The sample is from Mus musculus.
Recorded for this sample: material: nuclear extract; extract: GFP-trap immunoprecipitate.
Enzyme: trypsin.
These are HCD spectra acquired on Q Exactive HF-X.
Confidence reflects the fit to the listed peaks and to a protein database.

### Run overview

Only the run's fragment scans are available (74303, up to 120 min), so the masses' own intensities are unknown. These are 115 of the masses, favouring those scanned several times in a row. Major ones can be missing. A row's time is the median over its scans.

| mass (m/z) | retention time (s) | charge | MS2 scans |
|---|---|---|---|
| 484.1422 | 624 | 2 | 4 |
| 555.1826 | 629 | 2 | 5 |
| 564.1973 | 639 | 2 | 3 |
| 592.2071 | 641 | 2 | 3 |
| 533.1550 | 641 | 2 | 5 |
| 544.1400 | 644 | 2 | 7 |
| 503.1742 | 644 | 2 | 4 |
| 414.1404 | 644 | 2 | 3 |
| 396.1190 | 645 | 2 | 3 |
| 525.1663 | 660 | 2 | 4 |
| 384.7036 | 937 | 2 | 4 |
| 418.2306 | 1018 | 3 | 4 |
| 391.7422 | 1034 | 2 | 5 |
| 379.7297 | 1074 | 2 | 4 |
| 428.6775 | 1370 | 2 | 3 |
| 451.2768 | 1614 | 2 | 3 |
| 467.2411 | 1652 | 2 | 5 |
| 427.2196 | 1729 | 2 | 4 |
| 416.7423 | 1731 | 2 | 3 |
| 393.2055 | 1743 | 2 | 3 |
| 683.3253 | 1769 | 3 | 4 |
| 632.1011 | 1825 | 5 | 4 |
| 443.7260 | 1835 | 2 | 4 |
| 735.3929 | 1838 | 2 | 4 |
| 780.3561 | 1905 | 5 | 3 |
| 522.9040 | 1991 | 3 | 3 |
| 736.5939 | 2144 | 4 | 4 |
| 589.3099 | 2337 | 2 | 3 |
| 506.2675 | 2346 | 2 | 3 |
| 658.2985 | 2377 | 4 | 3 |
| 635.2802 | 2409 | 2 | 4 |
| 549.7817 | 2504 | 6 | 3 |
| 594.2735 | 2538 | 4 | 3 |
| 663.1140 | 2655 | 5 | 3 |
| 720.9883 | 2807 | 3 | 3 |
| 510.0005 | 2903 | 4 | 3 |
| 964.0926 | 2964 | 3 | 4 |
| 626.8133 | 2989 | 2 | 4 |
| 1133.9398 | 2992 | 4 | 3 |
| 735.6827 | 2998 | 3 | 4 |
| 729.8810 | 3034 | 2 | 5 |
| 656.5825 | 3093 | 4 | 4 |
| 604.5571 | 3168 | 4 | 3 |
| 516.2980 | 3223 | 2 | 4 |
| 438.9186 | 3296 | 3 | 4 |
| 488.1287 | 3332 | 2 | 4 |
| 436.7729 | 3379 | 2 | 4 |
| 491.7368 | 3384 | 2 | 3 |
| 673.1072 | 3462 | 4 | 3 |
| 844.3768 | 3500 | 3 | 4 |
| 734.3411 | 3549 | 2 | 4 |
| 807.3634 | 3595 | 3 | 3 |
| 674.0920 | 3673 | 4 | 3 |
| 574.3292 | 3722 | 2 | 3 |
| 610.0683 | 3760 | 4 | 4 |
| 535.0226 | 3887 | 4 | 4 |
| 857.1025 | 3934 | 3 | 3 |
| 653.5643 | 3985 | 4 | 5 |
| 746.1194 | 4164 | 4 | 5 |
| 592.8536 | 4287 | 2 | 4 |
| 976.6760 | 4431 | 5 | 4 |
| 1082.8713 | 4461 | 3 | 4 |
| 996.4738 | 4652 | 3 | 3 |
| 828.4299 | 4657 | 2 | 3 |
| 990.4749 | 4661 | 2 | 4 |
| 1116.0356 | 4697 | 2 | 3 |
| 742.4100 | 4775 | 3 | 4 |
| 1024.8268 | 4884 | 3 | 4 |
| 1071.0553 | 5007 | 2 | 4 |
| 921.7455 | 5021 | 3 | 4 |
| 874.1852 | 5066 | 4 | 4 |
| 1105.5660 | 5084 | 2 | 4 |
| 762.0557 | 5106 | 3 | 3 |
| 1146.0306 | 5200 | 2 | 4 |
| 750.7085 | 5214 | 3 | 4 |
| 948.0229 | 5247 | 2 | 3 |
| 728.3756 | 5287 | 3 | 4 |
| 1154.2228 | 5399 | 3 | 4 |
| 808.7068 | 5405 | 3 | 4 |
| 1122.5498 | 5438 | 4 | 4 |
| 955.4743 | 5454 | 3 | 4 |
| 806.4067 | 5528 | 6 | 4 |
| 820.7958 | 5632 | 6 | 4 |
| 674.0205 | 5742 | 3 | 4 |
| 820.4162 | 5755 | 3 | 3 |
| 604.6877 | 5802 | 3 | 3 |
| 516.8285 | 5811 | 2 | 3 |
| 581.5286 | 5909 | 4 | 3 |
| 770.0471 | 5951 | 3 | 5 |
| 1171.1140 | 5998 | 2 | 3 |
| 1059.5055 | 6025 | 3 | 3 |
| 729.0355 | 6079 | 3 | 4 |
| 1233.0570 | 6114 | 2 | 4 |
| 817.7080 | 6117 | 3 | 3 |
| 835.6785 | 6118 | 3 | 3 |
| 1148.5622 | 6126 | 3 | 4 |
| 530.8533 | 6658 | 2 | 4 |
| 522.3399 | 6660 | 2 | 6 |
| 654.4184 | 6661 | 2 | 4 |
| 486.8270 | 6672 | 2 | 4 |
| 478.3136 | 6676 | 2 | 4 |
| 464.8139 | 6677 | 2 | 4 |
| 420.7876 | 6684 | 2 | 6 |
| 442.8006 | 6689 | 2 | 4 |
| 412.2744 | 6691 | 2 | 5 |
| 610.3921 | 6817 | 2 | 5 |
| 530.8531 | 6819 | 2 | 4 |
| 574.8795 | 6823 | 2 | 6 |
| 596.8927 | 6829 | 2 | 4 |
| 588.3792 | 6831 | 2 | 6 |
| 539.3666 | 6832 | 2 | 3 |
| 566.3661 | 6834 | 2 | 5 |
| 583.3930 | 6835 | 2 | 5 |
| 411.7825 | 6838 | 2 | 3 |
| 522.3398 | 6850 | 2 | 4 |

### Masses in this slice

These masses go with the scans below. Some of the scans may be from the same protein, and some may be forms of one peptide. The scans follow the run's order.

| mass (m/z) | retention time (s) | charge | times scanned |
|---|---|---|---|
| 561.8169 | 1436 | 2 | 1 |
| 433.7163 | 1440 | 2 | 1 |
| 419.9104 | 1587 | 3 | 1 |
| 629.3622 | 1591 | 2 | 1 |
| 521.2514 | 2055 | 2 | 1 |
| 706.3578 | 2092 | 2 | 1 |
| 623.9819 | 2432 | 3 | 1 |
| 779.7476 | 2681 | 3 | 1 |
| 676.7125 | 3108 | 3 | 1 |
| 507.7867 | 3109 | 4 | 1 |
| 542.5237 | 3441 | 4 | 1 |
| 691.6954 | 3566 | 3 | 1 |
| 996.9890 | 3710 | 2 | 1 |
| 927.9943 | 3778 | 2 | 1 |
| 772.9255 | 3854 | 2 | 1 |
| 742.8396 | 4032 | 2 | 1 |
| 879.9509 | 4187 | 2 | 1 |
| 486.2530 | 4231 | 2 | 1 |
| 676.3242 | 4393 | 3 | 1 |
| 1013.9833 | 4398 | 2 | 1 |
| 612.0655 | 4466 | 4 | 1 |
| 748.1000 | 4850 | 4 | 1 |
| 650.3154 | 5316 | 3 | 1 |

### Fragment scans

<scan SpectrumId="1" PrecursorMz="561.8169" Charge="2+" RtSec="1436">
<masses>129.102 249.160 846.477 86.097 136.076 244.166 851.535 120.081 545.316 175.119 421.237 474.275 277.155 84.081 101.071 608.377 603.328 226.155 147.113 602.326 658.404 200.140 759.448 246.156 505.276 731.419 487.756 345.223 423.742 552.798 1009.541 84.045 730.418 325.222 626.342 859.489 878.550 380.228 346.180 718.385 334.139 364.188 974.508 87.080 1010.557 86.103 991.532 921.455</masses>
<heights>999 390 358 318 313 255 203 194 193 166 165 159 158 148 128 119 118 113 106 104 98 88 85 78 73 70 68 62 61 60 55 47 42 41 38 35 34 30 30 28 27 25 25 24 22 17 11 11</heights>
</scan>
Explained peaks: y1+ = 147.113, y4+ = 474.275, y5+ = 545.316, y6+ = 658.404, y7+ = 759.448, y7++ = 380.228, y8+ = 846.477, y8++ = 423.742, y9+ = 1009.541, y9++ = 505.276, b2+ = 277.155, b3+ = 364.188, y1-H2O+ = 129.102, y9-H2O+ = 991.532, b3-H2O+ = 346.180, a2+ = 249.160, imm. K-NH3 = 84.081, imm. L/I = 86.097, imm. Y = 136.076
First choice: IYSTLAGNRK, 99%
Protein: Electrogenic aspartate/glutamate antiporter SLC25A13, mitochondrial (Slc25a13, Q9QXX4)

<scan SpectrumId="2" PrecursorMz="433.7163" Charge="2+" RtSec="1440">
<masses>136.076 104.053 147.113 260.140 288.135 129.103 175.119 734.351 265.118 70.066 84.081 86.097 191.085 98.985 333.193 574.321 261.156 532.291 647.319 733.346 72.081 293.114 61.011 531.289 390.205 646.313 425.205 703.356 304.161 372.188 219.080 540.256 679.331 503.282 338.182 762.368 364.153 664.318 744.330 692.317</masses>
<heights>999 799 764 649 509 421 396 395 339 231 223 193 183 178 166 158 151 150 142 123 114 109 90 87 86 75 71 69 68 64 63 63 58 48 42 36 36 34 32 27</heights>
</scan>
Explained peaks: y1+ = 147.113, y2+ = 261.156, y4+ = 503.282, y5+ = 574.321, y6+ = 703.356, b2+ = 293.114, b3+ = 364.153, y1-H2O+ = 129.103, y3-H2O+ = 372.188, a2+ = 265.118, prec-NH3++ = 425.205, imm. K-NH3 = 84.081, imm. L/I = 86.097, imm. Y = 136.076
First choice: YEALENK, 99%
Protein: Structural maintenance of chromosomes protein 2 (Smc2, Q8CG48)

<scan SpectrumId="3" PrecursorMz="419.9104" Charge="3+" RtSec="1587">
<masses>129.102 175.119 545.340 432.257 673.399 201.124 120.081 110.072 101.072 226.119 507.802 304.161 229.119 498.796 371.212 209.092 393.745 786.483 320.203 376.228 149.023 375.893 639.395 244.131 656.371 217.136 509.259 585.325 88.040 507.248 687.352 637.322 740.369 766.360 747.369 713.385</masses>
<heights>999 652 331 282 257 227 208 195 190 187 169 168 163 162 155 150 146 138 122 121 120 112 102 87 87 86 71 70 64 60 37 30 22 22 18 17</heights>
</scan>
Explained peaks: y1+ = 175.119, y2+ = 304.161, y3+ = 432.257, y4+ = 545.340, y5+ = 673.399, y6+ = 786.483, y6++ = 393.745, y8++ = 507.802, b2+ = 244.131, b5+ = 585.325, b6+ = 713.385, y5-NH3+ = 656.371, y8-H2O++ = 498.796, b2-H2O+ = 226.119, a1+ = 88.040, int. EV-CO = 201.124, int. EV = 229.119, imm. Q = 101.072
First choice: DKEVIQLKER, 98%
Protein: Chromosome-associated kinesin KIF4 (Kif4, P33174)

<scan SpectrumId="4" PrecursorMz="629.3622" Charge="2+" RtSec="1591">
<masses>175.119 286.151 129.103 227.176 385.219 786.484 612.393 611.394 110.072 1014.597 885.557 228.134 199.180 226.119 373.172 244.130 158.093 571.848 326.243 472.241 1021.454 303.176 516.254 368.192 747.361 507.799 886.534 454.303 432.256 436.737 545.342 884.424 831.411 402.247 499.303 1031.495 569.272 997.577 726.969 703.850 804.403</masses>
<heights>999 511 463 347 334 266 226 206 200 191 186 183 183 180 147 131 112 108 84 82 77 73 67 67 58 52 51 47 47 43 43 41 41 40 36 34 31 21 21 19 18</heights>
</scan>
The same neutral mass as scan 3, in a different charge state and at about the same time. The peaks in common include scan 3's b2+, y1+, y3+, y4+, y6+ and y8++.
Explained peaks: y1+ = 175.119, y3+ = 432.256, y4+ = 545.342, y6+ = 786.484, y7+ = 885.557, y8+ = 1014.597, y8++ = 507.799, y9++ = 571.848, b2+ = 244.130, b3+ = 373.172, b4+ = 472.241, y1-NH3+ = 158.093, y2-H2O+ = 286.151, y8-NH3+ = 997.577, b2-H2O+ = 226.119, int. VIQL = 454.303
First choice: DKEVIQLKER, 99%
Protein: Chromosome-associated kinesin KIF4 (Kif4, P33174)

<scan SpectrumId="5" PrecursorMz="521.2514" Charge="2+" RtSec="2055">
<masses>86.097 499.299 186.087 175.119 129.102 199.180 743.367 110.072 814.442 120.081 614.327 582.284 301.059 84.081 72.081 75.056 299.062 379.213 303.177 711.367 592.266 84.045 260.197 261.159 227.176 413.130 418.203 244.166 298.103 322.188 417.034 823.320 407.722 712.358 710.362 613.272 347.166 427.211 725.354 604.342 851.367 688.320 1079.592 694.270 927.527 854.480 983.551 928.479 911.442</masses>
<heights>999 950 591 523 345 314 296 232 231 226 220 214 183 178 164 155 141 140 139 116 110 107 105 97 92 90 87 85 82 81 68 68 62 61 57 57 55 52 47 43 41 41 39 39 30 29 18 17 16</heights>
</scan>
Explained peaks: y1+ = 175.119, y2+ = 303.177, y4+ = 499.299, y5+ = 614.327, y6+ = 743.367, y6-H2O+ = 725.354, y7-H2O++ = 427.211, imm. V = 72.081, imm. E-H2O = 84.045
First choice: [+42.0106]-AGQEDPVQR, 90%
Protein: Protein BRICK1 (Brk1, Q91VR8)

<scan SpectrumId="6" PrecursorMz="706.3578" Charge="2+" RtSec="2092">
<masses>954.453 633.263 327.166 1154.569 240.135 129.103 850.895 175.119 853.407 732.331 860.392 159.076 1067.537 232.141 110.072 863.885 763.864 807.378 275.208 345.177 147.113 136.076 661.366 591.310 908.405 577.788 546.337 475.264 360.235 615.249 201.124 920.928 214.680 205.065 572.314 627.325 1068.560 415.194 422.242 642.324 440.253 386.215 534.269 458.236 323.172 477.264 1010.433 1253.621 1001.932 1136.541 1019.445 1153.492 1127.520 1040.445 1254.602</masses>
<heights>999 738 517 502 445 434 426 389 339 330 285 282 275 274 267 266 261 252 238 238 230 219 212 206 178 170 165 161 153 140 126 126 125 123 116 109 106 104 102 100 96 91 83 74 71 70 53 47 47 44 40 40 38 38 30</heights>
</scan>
Explained peaks: y1+ = 147.113, y2+ = 275.208, y4+ = 477.264, y5+ = 591.310, y7+ = 853.407, y8+ = 954.453, y9+ = 1067.537, y9++ = 534.269, y10+ = 1154.569, y10++ = 577.788, y11++ = 627.325, b2+ = 159.076, b4+ = 345.177, y1-H2O+ = 129.103, b3-H2O+ = 240.135, b4-H2O+ = 327.166, b5-H2O+ = 440.253, int. SI = 201.124
First choice: ASVSITFDNSDKK, 99%
Protein: Structural maintenance of chromosomes protein 2 (Smc2, Q8CG48)

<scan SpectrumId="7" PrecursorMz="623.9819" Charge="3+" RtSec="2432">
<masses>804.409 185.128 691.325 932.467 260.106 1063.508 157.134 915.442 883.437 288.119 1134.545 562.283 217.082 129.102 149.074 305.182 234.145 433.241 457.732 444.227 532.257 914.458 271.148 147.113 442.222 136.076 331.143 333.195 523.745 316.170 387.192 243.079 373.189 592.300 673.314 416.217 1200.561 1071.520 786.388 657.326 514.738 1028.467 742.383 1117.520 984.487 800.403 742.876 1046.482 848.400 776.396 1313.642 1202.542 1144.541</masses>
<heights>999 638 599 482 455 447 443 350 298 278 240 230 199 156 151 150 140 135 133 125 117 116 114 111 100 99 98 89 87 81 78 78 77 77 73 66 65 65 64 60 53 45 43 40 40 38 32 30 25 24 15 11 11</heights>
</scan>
Explained peaks: y6+ = 592.300, y8+ = 786.388, y9+ = 883.437, y9++ = 442.222, y10+ = 984.487, y11+ = 1071.520, y12+ = 1200.561, y13+ = 1313.642, y13++ = 657.326, y15++ = 742.383, b2+ = 217.082, b3+ = 288.119, b4+ = 387.192, b16++ = 776.396
First choice: TDAVVAIESTPGHSSVSGR, 99%
Protein: Separin (Espl1, P60330)

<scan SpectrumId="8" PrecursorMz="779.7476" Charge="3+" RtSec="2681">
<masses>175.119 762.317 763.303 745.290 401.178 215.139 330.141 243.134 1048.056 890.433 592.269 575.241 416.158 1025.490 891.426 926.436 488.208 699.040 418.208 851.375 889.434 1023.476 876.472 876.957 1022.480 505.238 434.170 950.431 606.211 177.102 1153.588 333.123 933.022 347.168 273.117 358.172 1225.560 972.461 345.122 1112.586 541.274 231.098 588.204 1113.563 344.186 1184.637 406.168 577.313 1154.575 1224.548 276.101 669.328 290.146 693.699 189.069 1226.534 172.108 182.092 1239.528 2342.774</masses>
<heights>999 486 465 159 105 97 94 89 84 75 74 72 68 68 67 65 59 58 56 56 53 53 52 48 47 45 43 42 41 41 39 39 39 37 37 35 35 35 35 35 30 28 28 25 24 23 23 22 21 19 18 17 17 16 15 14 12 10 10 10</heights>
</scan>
Explained peaks: y4+ = 541.274, y5+ = 669.328, y7+ = 926.436, y8+ = 1025.490, y9+ = 1153.588, y9++ = 577.313, y14++ = 876.472, y15++ = 933.022, y17++ = 1048.056, y17+++ = 699.040, y18++ = 1112.586, b2+ = 243.134, b3+ = 344.186, b10+ = 1184.637, a2+ = 215.139
First choice: IETELKEELVKVEQQHQEK, 99%
Protein: Chromosome-associated kinesin KIF4 (Kif4, P33174)

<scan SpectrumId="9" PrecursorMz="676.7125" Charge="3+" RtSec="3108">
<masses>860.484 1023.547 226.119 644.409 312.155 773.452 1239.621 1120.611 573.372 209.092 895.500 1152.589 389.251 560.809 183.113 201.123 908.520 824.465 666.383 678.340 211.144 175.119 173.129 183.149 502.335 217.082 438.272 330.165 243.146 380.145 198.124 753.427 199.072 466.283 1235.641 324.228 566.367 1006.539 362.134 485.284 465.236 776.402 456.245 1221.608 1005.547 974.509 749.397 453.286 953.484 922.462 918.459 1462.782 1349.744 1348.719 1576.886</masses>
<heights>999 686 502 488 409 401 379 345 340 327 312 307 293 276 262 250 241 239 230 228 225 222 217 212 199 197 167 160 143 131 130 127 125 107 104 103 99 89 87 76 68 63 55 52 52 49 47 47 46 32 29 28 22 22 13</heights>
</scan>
Explained peaks: y6+ = 753.427, y7+ = 824.465, y8+ = 895.500, y10+ = 1120.611, y10++ = 560.809, y11+ = 1235.641, y12+ = 1348.719, y13+ = 1462.782, b2+ = 243.146, b4+ = 453.286, b5+ = 566.367, b8+ = 908.520, y9-H2O+ = 1005.547, y9-NH3+ = 1006.539, b2-NH3+ = 226.119, int. PII = 324.228, int. PIIN = 438.272, int. INID = 456.245, int. PIINID = 666.383
First choice: NKPIINIDPQAAELNHLK, 99%
Protein: Chromosome-associated kinesin KIF4 (Kif4, P33174)
Looks chimeric with: ISEYSEAAITIR, charge 2, m/z 676.86; its peaks: y1+ = 175.119, b2+ = 201.123, b3+ = 330.165, y3+ = 389.251, y4+ = 502.335, y5+ = 573.372, y6+ = 644.409, y7+ = 773.452, y8+ = 860.484, y9+ = 1023.547, y10+ = 1152.589, y11+ = 1239.621

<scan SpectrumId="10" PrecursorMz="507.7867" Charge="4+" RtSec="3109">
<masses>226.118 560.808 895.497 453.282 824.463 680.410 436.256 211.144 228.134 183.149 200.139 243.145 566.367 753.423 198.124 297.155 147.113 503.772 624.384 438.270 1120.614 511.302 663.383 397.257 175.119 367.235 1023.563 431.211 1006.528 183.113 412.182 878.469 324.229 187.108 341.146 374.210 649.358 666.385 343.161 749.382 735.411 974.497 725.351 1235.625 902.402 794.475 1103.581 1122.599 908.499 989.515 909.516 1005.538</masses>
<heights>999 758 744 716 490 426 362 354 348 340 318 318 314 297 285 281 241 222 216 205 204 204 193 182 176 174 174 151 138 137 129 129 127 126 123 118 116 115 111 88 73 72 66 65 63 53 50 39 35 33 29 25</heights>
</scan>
Same neutral mass as scan 9, in a different charge state and at about the same time. The peaks in common include scan 9's b2+, b4+, b5+, y6+, y7+, y8+, y10+ and y10++.
Explained peaks: y1+ = 147.113, y3+ = 397.257, y4+ = 511.302, y5+ = 624.384, y6+ = 753.423, y7+ = 824.463, y8+ = 895.497, y9+ = 1023.563, y10+ = 1120.614, y10++ = 560.808, y10+++ = 374.210, b2+ = 243.145, b4+ = 453.282, b5+ = 566.367, b6+ = 680.410, y6-H2O+ = 735.411, y8-NH3+ = 878.469, y9-H2O+ = 1005.538, y9-NH3+ = 1006.528, y9-NH3++ = 503.772, y10-NH3+ = 1103.581, b2-NH3+ = 226.118, b4-NH3+ = 436.256, b6-NH3+ = 663.383, int. PI-CO = 183.149, int. IN-CO = 200.139, int. PI = 211.144, int. IN = 228.134, int. PQA = 297.155, int. PII = 324.229, int. DPQ = 341.146, int. NID = 343.161, int. DPQA = 412.182, int. PIIN = 438.270, int. PIINID = 666.385
First choice: NKPIINIDPQAAELNHLK, 99%
Protein: Chromosome-associated kinesin KIF4 (Kif4, P33174)

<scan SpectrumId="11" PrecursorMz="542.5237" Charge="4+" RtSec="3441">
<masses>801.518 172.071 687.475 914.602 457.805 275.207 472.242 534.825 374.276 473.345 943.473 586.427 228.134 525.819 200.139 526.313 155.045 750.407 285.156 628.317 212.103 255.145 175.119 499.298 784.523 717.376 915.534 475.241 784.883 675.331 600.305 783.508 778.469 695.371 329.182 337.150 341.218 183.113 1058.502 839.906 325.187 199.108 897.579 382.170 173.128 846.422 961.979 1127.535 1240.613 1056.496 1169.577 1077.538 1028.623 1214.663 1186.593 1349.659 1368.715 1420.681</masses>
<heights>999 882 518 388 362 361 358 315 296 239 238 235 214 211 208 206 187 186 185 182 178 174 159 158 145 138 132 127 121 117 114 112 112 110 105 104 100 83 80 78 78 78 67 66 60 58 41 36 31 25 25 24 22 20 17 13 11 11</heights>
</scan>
Explained peaks: y1+ = 175.119, y3+ = 475.241, y5+ = 717.376, y6+ = 846.422, y7+ = 943.473, y7++ = 472.242, y8+ = 1058.502, y9+ = 1186.593, y10+ = 1349.659, y10++ = 675.331, y11+ = 1420.681, y15++ = 961.979, y9-NH3+ = 1169.577, y13-NH3++ = 839.906
First choice: FPNLQFAYKDPEKNWNR, 99%
Protein: Structural maintenance of chromosomes protein 2 (Smc2, Q8CG48)

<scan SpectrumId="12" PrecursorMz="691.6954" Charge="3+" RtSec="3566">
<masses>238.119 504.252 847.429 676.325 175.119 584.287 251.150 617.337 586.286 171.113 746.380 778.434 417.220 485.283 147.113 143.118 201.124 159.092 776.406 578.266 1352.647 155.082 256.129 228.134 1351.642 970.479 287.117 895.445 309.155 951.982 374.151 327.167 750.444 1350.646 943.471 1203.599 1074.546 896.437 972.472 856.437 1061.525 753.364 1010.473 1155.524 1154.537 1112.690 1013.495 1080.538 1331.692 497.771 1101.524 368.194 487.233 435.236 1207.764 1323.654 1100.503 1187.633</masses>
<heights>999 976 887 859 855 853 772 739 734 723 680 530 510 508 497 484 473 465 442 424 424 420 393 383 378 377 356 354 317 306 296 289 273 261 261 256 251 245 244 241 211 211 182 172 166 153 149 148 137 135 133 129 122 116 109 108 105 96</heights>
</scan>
Explained peaks: y1+ = 175.119, y4+ = 417.220, y5+ = 504.252, y6+ = 617.337, y7+ = 746.380, y8+ = 847.429, y10+ = 1074.546, y11+ = 1203.599, y12+ = 1331.692, y16++ = 895.445, y17++ = 951.982, b2+ = 171.113, b14-H2O++ = 776.406, a2+ = 143.118, imm. W = 159.092
First choice: VALGNTWKENLTELSGGQR, 99%
Protein: Structural maintenance of chromosomes protein 2 (Smc2, Q8CG48)

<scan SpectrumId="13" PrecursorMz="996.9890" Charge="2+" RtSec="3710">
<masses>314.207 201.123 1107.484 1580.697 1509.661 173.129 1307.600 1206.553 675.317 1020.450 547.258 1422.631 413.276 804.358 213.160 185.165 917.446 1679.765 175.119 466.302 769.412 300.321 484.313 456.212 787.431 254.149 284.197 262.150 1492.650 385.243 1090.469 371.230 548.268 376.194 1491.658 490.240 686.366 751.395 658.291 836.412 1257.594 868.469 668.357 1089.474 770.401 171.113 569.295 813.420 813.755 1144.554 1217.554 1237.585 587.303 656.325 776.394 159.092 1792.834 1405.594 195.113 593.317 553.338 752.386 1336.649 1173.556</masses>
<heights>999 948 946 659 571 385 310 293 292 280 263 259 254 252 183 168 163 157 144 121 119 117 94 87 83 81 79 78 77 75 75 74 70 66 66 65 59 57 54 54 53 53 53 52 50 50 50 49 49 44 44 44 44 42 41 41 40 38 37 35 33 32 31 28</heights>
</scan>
Explained peaks: y1+ = 175.119, y2+ = 262.150, y3+ = 376.194, y4+ = 490.240, y5+ = 547.258, y6+ = 675.317, y7+ = 804.358, y8+ = 917.446, y9+ = 1020.450, y10+ = 1107.484, y11+ = 1206.553, y12+ = 1307.600, y13+ = 1422.631, y14+ = 1509.661, y15+ = 1580.697, y16+ = 1679.765, b2+ = 201.123, b3+ = 314.207, b4+ = 413.276, b5+ = 484.313, b7+ = 686.366, y6-NH3+ = 658.291, y10-H2O+ = 1089.474, y13-NH3+ = 1405.594, y14-H2O+ = 1491.658, b5-H2O+ = 466.302, b6-H2O+ = 553.338, b7-H2O+ = 668.357, b8-H2O+ = 769.412, a2+ = 173.129, int. VA = 171.113, int. VL-CO = 185.165, int. VL = 213.160, int. LVA = 284.197, int. LVAS = 371.230, y14-H2O+ isotope = 1492.650
First choice: TVLVASDTVSCLEQGNNSR, 99%
Protein: Chromosome-associated kinesin KIF4 (Kif4, P33174)

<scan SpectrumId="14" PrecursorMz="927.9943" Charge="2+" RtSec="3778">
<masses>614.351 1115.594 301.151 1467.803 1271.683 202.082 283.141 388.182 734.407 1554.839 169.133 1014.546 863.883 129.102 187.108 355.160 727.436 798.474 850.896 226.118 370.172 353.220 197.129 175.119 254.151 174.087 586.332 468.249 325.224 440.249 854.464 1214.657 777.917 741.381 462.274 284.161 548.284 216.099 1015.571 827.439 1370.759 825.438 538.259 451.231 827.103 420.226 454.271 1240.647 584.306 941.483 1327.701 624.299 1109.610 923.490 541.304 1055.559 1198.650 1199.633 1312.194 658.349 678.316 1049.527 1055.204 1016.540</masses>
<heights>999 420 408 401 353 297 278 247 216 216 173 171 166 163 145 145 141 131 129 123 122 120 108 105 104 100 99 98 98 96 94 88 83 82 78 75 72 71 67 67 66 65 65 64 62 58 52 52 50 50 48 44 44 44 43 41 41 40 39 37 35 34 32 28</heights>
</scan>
Explained peaks: y5+ = 614.351, y6+ = 727.436, y7+ = 798.474, y9+ = 1014.546, y10+ = 1115.594, y11+ = 1214.657, y12+ = 1271.683, y13+ = 1370.759, y14+ = 1467.803, y14++ = 734.407, y15+ = 1554.839, y15++ = 777.917, b2+ = 202.082, b3+ = 301.151, b4+ = 388.182, b6+ = 584.306, y1-H2O+ = 129.102, b3-H2O+ = 283.141, b4-H2O+ = 370.172, b7-NH3+ = 624.299, a2+ = 174.087, int. PV-CO = 169.133, int. SV = 187.108, int. PV = 197.129, int. PQ = 226.118, int. PVG = 254.151, int. VSP = 284.161, int. PVGV = 353.220, int. PQE = 355.160
First choice: NSVSPVGVTSEALPQELK, 99%
Protein: LIM domain only 7 (Lmo7, A0AAQ4VMV9)

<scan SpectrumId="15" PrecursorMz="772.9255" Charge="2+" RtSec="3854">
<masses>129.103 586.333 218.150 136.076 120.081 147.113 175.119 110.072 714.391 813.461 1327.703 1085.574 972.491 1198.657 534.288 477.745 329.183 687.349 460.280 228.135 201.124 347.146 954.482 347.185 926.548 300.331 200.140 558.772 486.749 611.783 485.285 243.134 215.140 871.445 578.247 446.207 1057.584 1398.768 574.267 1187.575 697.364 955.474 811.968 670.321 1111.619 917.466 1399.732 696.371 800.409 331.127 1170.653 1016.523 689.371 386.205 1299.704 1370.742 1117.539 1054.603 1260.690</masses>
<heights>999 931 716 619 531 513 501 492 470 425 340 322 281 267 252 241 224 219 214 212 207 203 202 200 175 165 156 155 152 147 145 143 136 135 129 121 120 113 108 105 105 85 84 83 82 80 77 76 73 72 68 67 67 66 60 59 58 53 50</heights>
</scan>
Explained peaks: y1+ = 147.113, y2+ = 218.150, y4+ = 460.280, y11+ = 1260.690, b6+ = 800.409, b7+ = 871.445, b8+ = 972.491, b8++ = 486.749, b9+ = 1085.574, b10+ = 1198.657, b11+ = 1327.703, y1-H2O+ = 129.103, y2-H2O+ = 200.140, y2-NH3+ = 201.124, y3-H2O+ = 329.183, y10-NH3+ = 1057.584, y12-H2O+ = 1398.768, b8-H2O+ = 954.482, b8-NH3+ = 955.474, b8-H2O++ = 477.745, b9-H2O++ = 534.288, a11+ = 1299.704
First choice: QRWESIATILEAK, 99%
Protein: Chromosome-associated kinesin KIF4 (Kif4, P33174)

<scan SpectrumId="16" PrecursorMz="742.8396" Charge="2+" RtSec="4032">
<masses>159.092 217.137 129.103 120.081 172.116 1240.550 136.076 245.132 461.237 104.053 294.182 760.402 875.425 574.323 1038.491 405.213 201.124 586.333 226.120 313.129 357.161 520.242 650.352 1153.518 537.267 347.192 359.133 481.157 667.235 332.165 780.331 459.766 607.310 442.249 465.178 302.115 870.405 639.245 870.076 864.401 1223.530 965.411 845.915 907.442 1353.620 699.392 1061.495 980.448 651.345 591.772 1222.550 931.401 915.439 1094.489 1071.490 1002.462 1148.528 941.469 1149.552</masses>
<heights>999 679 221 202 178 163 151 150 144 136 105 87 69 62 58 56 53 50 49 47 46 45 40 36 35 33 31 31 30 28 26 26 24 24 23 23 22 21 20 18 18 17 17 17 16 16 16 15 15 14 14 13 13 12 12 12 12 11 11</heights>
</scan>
Explained peaks: y3+ = 347.192, y4+ = 461.237, y5+ = 574.323, y6+ = 760.402, y7+ = 875.425, y8+ = 1038.491, y9+ = 1153.518, y10+ = 1240.550, b2+ = 245.132, b3+ = 332.165, y1-H2O+ = 129.103, y10-H2O+ = 1222.550, y10-NH3+ = 1223.530, a2+ = 217.137, int. LS = 201.124, int. DW = 302.115, int. YDW = 465.178, int. SDYD = 481.157, imm. M = 104.053, imm. Y = 136.076, imm. W = 159.092
First choice: MLSDYDWINAEK, 99%
Protein: Structural maintenance of chromosomes protein 2 (Smc2, Q8CG48)

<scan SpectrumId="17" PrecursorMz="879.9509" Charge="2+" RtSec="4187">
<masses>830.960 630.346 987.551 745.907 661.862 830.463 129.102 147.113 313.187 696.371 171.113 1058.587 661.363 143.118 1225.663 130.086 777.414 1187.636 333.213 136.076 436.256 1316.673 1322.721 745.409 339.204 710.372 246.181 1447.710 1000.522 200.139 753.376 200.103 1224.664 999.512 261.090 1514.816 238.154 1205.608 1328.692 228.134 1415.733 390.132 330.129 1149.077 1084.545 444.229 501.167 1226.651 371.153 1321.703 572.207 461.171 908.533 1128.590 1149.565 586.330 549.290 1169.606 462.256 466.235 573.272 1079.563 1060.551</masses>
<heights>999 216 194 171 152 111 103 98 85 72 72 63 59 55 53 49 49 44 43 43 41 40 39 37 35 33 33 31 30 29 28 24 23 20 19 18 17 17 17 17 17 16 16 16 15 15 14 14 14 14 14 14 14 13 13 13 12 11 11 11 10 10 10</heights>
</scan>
Explained peaks: y1+ = 147.113, y2+ = 246.181, y3+ = 333.213, y4+ = 462.256, b2+ = 171.113, y1-H2O+ = 129.102, y1-NH3+ = 130.086, a2+ = 143.118, imm. Y = 136.076
First choice: GLYDPVSSEVIHESVK, 65%
Protein: Protein maestro (Mro, Q7TNB4), if the peptide is right

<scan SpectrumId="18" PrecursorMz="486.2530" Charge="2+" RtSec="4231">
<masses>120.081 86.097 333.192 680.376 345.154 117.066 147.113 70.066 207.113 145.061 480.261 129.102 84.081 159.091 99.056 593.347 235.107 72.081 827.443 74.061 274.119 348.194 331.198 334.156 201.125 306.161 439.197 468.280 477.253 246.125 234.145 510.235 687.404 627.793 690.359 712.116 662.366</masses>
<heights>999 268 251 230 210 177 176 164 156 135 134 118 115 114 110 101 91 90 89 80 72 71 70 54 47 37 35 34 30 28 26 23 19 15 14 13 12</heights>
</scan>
Explained peaks: y1+ = 147.113, y2+ = 333.192, y3+ = 480.261, y4+ = 593.347, y5+ = 680.376, y6+ = 827.443, b2+ = 145.061, y1-H2O+ = 129.102, y5-H2O+ = 662.366, b3-H2O+ = 274.119, a2+ = 117.066, prec-H2O++ = 477.253, int. SL = 201.125, int. SF-CO = 207.113, int. SF = 235.107, int. FW-CO = 306.161, int. FW = 334.156, int. FSL = 348.194, imm. K-NH3 = 84.081, imm. L/I = 86.097, imm. F = 120.081, imm. W = 159.091
First choice: GSFSLFWK, 99%
Protein: Separin (Espl1, P60330)

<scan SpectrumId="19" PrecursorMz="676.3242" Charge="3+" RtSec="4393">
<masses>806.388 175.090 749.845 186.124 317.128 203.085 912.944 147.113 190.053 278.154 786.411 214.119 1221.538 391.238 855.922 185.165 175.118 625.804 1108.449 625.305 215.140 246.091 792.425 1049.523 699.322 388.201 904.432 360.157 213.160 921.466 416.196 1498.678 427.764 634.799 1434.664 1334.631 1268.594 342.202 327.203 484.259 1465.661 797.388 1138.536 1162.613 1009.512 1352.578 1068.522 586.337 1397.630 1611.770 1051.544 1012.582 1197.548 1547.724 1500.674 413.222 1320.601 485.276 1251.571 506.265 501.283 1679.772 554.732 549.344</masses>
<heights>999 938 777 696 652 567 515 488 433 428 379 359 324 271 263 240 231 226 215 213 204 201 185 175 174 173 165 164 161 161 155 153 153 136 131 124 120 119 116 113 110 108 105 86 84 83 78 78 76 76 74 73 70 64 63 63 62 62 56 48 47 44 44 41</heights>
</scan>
Explained peaks: y1+ = 147.113, y2+ = 278.154, y3+ = 391.238, y4+ = 506.265, y8+ = 1068.522, y9+ = 1197.548, y10+ = 1268.594, y10++ = 634.799, y11+ = 1397.630, y11++ = 699.322, y12+ = 1498.678, y12++ = 749.845, y13+ = 1611.770, y13++ = 806.388, y14++ = 855.922, y15++ = 912.944, b2+ = 203.085, b3+ = 317.128, b4+ = 416.196, y7-H2O+ = 921.466, y10-NH3+ = 1251.571, y13-H2O++ = 797.388, y15-NH3++ = 904.432, a2+ = 175.090, a4+ = 388.201, int. VL-CO = 185.165, int. NV-CO = 186.124, int. VL = 213.160, int. NV = 214.119, int. LT = 215.140, int. MN = 246.091, int. NVL = 327.203, int. DLM = 360.157
First choice: AMNVLTEAEERYNDLMK, 99%
Protein: Structural maintenance of chromosomes protein 2 (Smc2, Q8CG48)

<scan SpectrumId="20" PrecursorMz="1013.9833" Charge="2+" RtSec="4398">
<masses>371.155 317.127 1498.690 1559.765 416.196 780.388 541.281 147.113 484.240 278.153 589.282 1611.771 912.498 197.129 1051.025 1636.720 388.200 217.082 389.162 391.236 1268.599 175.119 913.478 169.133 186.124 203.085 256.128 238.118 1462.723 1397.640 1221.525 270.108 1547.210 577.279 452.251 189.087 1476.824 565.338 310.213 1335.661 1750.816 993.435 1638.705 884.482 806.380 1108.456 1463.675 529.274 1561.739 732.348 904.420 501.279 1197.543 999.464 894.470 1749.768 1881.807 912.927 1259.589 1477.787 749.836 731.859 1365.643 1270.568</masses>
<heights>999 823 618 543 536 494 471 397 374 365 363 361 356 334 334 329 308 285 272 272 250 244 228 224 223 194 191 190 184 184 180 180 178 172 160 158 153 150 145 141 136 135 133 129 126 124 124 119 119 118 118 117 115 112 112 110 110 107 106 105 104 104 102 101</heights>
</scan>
Same neutral mass as scan 19, at another charge and at about the same time. Shared peaks include scan 19's y9+, y10+, y11+, y12+, y12++, y13+, y13++ and y15++.
Explained peaks: y1+ = 147.113, y2+ = 278.153, y3+ = 391.236, y9+ = 1197.543, y10+ = 1268.599, y11+ = 1397.640, y12+ = 1498.690, y12++ = 749.836, y13+ = 1611.771, y13++ = 806.380, y15++ = 912.927, b2+ = 203.085, b3+ = 317.127, b4+ = 416.196, b5+ = 529.274, b14+ = 1636.720, y15-NH3++ = 904.420, a4+ = 388.200
First choice: AMNVLTEAEERYNDLMK, 99%
Protein: Structural maintenance of chromosomes protein 2 (Smc2, Q8CG48)

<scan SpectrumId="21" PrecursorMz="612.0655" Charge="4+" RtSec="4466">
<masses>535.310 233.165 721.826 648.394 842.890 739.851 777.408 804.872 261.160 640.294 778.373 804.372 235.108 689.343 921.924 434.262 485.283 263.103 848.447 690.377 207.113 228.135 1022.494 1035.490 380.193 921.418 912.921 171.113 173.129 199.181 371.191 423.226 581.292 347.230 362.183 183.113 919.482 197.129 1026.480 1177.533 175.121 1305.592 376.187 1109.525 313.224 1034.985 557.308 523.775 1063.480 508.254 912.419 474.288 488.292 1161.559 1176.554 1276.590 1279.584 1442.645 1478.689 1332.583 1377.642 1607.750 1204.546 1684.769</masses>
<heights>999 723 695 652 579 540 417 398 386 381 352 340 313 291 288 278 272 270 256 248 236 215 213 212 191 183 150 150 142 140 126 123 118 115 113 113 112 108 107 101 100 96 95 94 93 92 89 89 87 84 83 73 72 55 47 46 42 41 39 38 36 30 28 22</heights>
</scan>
Explained peaks: y3+ = 347.230, y4+ = 434.262, y5+ = 535.310, y6+ = 648.394, b3+ = 380.193, b4+ = 508.254, b10+ = 1279.584, b10++ = 640.294, b11+ = 1442.645, b11++ = 721.826, b12++ = 778.373, b13+ = 1684.769, b13++ = 842.890, b3-H2O+ = 362.183
First choice: EIHQDWANREYIEIITSSIK, 99%
Protein: Protein BRICK1 (Brk1, Q91VR8)

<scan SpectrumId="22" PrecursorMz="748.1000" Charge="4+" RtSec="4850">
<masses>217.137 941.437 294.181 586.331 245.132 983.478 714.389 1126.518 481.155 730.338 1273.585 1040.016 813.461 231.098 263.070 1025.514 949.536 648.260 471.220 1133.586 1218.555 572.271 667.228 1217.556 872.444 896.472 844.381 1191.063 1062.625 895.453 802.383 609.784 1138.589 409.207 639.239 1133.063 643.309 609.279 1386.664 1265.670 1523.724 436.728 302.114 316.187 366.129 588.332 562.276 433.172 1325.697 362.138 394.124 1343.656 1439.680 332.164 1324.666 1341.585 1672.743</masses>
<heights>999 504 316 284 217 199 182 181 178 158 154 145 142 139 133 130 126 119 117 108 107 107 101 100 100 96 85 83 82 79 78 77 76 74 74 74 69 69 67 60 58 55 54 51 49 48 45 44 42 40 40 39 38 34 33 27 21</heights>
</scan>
Explained peaks: y2+ = 294.181, y3+ = 409.207, y4+ = 572.271, y5+ = 643.309, y6+ = 730.338, y7+ = 844.381, y8+ = 941.437, y8++ = 471.220, y10+ = 1126.518, y11+ = 1273.585, y12+ = 1386.664, y13+ = 1523.724, y17++ = 983.478, y18++ = 1040.016, y19++ = 1133.063, b2+ = 245.132, b3+ = 332.164, a2+ = 217.137, int. DW = 302.114, int. SDY = 366.129, int. DYD = 394.124, int. SDYD = 481.155, int. PNSAYD = 648.260
First choice: MLSDYDWINAEKHLFGQPNSAYDFK, 99%
Protein: Structural maintenance of chromosomes protein 2 (Smc2, Q8CG48)

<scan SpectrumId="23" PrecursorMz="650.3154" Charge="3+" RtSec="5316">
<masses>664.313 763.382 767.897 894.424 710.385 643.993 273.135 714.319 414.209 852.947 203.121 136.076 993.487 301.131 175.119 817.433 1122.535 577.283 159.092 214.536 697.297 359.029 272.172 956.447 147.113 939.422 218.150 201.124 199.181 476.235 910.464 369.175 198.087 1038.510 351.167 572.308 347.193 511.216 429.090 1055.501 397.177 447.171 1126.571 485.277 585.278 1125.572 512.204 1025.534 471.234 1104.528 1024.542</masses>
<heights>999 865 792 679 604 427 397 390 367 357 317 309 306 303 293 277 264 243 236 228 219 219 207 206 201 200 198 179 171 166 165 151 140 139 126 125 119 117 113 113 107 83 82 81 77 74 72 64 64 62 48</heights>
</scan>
Explained peaks: y1+ = 147.113, y2+ = 218.150, y3+ = 347.193, y4+ = 476.235, y5+ = 577.283, y6+ = 664.313, y7+ = 763.382, y8+ = 894.424, y9+ = 993.487, y10+ = 1122.535, b2+ = 301.131, b3+ = 414.209, b4+ = 471.234, b5+ = 585.278, b6+ = 714.319, b8+ = 956.447, y2-NH3+ = 201.124, y10-H2O+ = 1104.528, b6-NH3+ = 697.297, b8-NH3+ = 939.422, a2+ = 273.135, int. STEE = 447.171, imm. W = 159.092
First choice: NWLGNEIEVMVSTEEAK, 99%
Protein: Chromosome-associated kinesin KIF4 (Kif4, P33174)

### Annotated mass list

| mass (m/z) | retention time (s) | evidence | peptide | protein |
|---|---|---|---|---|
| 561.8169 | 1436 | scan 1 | IYSTLAGNRK | Slc25a13 |
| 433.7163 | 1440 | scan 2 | YEALENK | Smc2 |
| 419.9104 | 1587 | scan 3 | DKEVIQLKER | Kif4 |
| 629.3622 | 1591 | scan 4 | DKEVIQLKER | Kif4 |
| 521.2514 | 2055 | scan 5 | [+42.0106]-AGQEDPVQR | Brk1 |
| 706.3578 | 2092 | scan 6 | ASVSITFDNSDKK | Smc2 |
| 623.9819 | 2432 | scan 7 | TDAVVAIESTPGHSSVSGR | Espl1 |
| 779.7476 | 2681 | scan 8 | IETELKEELVKVEQQHQEK | Kif4 |
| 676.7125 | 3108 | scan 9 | NKPIINIDPQAAELNHLK | Kif4 |
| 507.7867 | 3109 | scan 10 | NKPIINIDPQAAELNHLK | Kif4 |
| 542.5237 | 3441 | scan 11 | FPNLQFAYKDPEKNWNR | Smc2 |
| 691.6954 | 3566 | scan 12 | VALGNTWKENLTELSGGQR | Smc2 |
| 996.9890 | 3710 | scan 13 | TVLVASDTVSCLEQGNNSR | Kif4 |
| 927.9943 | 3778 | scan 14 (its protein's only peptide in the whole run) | NSVSPVGVTSEALPQELK | Lmo7 (rests on one peptide) |
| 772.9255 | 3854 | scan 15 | QRWESIATILEAK | Kif4 |
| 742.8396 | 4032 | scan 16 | MLSDYDWINAEK | Smc2 |
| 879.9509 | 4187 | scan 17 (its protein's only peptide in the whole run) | GLYDPVSSEVIHESVK (uncertain) | Mro, if the peptide is right (rests on one peptide) |
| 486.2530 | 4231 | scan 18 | GSFSLFWK | Espl1 |
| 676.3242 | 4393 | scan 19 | AMNVLTEAEERYNDLMK | Smc2 |
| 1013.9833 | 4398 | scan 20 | AMNVLTEAEERYNDLMK | Smc2 |
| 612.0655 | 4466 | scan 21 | EIHQDWANREYIEIITSSIK | Brk1 |
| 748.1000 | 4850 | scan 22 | MLSDYDWINAEKHLFGQPNSAYDFK | Smc2 |
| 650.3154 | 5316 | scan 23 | NWLGNEIEVMVSTEEAK | Kif4 |

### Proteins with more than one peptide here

- Scans 2, 6, 11, 12, 16, 19, 20 and 22: 7 peptides of Structural maintenance of chromosomes protein 2 (Smc2, Q8CG48). These scans cover residues 77-89, 503-519, 773-779, 934-958, 987-1003 and 1072-1090 of its 1191 residues.
- Scans 3, 4, 8, 9, 10, 13, 15 and 23: 6 peptides of Chromosome-associated kinesin KIF4 (Kif4, P33174). These scans cover residues 181-199, 339-356, 670-679, 746-762, 853-865 and 913-931 of its 1231 residues.
- Scans 5 and 21: 2 peptides of Protein BRICK1 (Brk1, Q91VR8). These scans cover residues 2-30 of its 75 residues.
- Scans 7 and 18: 2 peptides of Separin (Espl1, P60330). These scans cover residues 146-153 and 1431-1449 of its 2118 residues.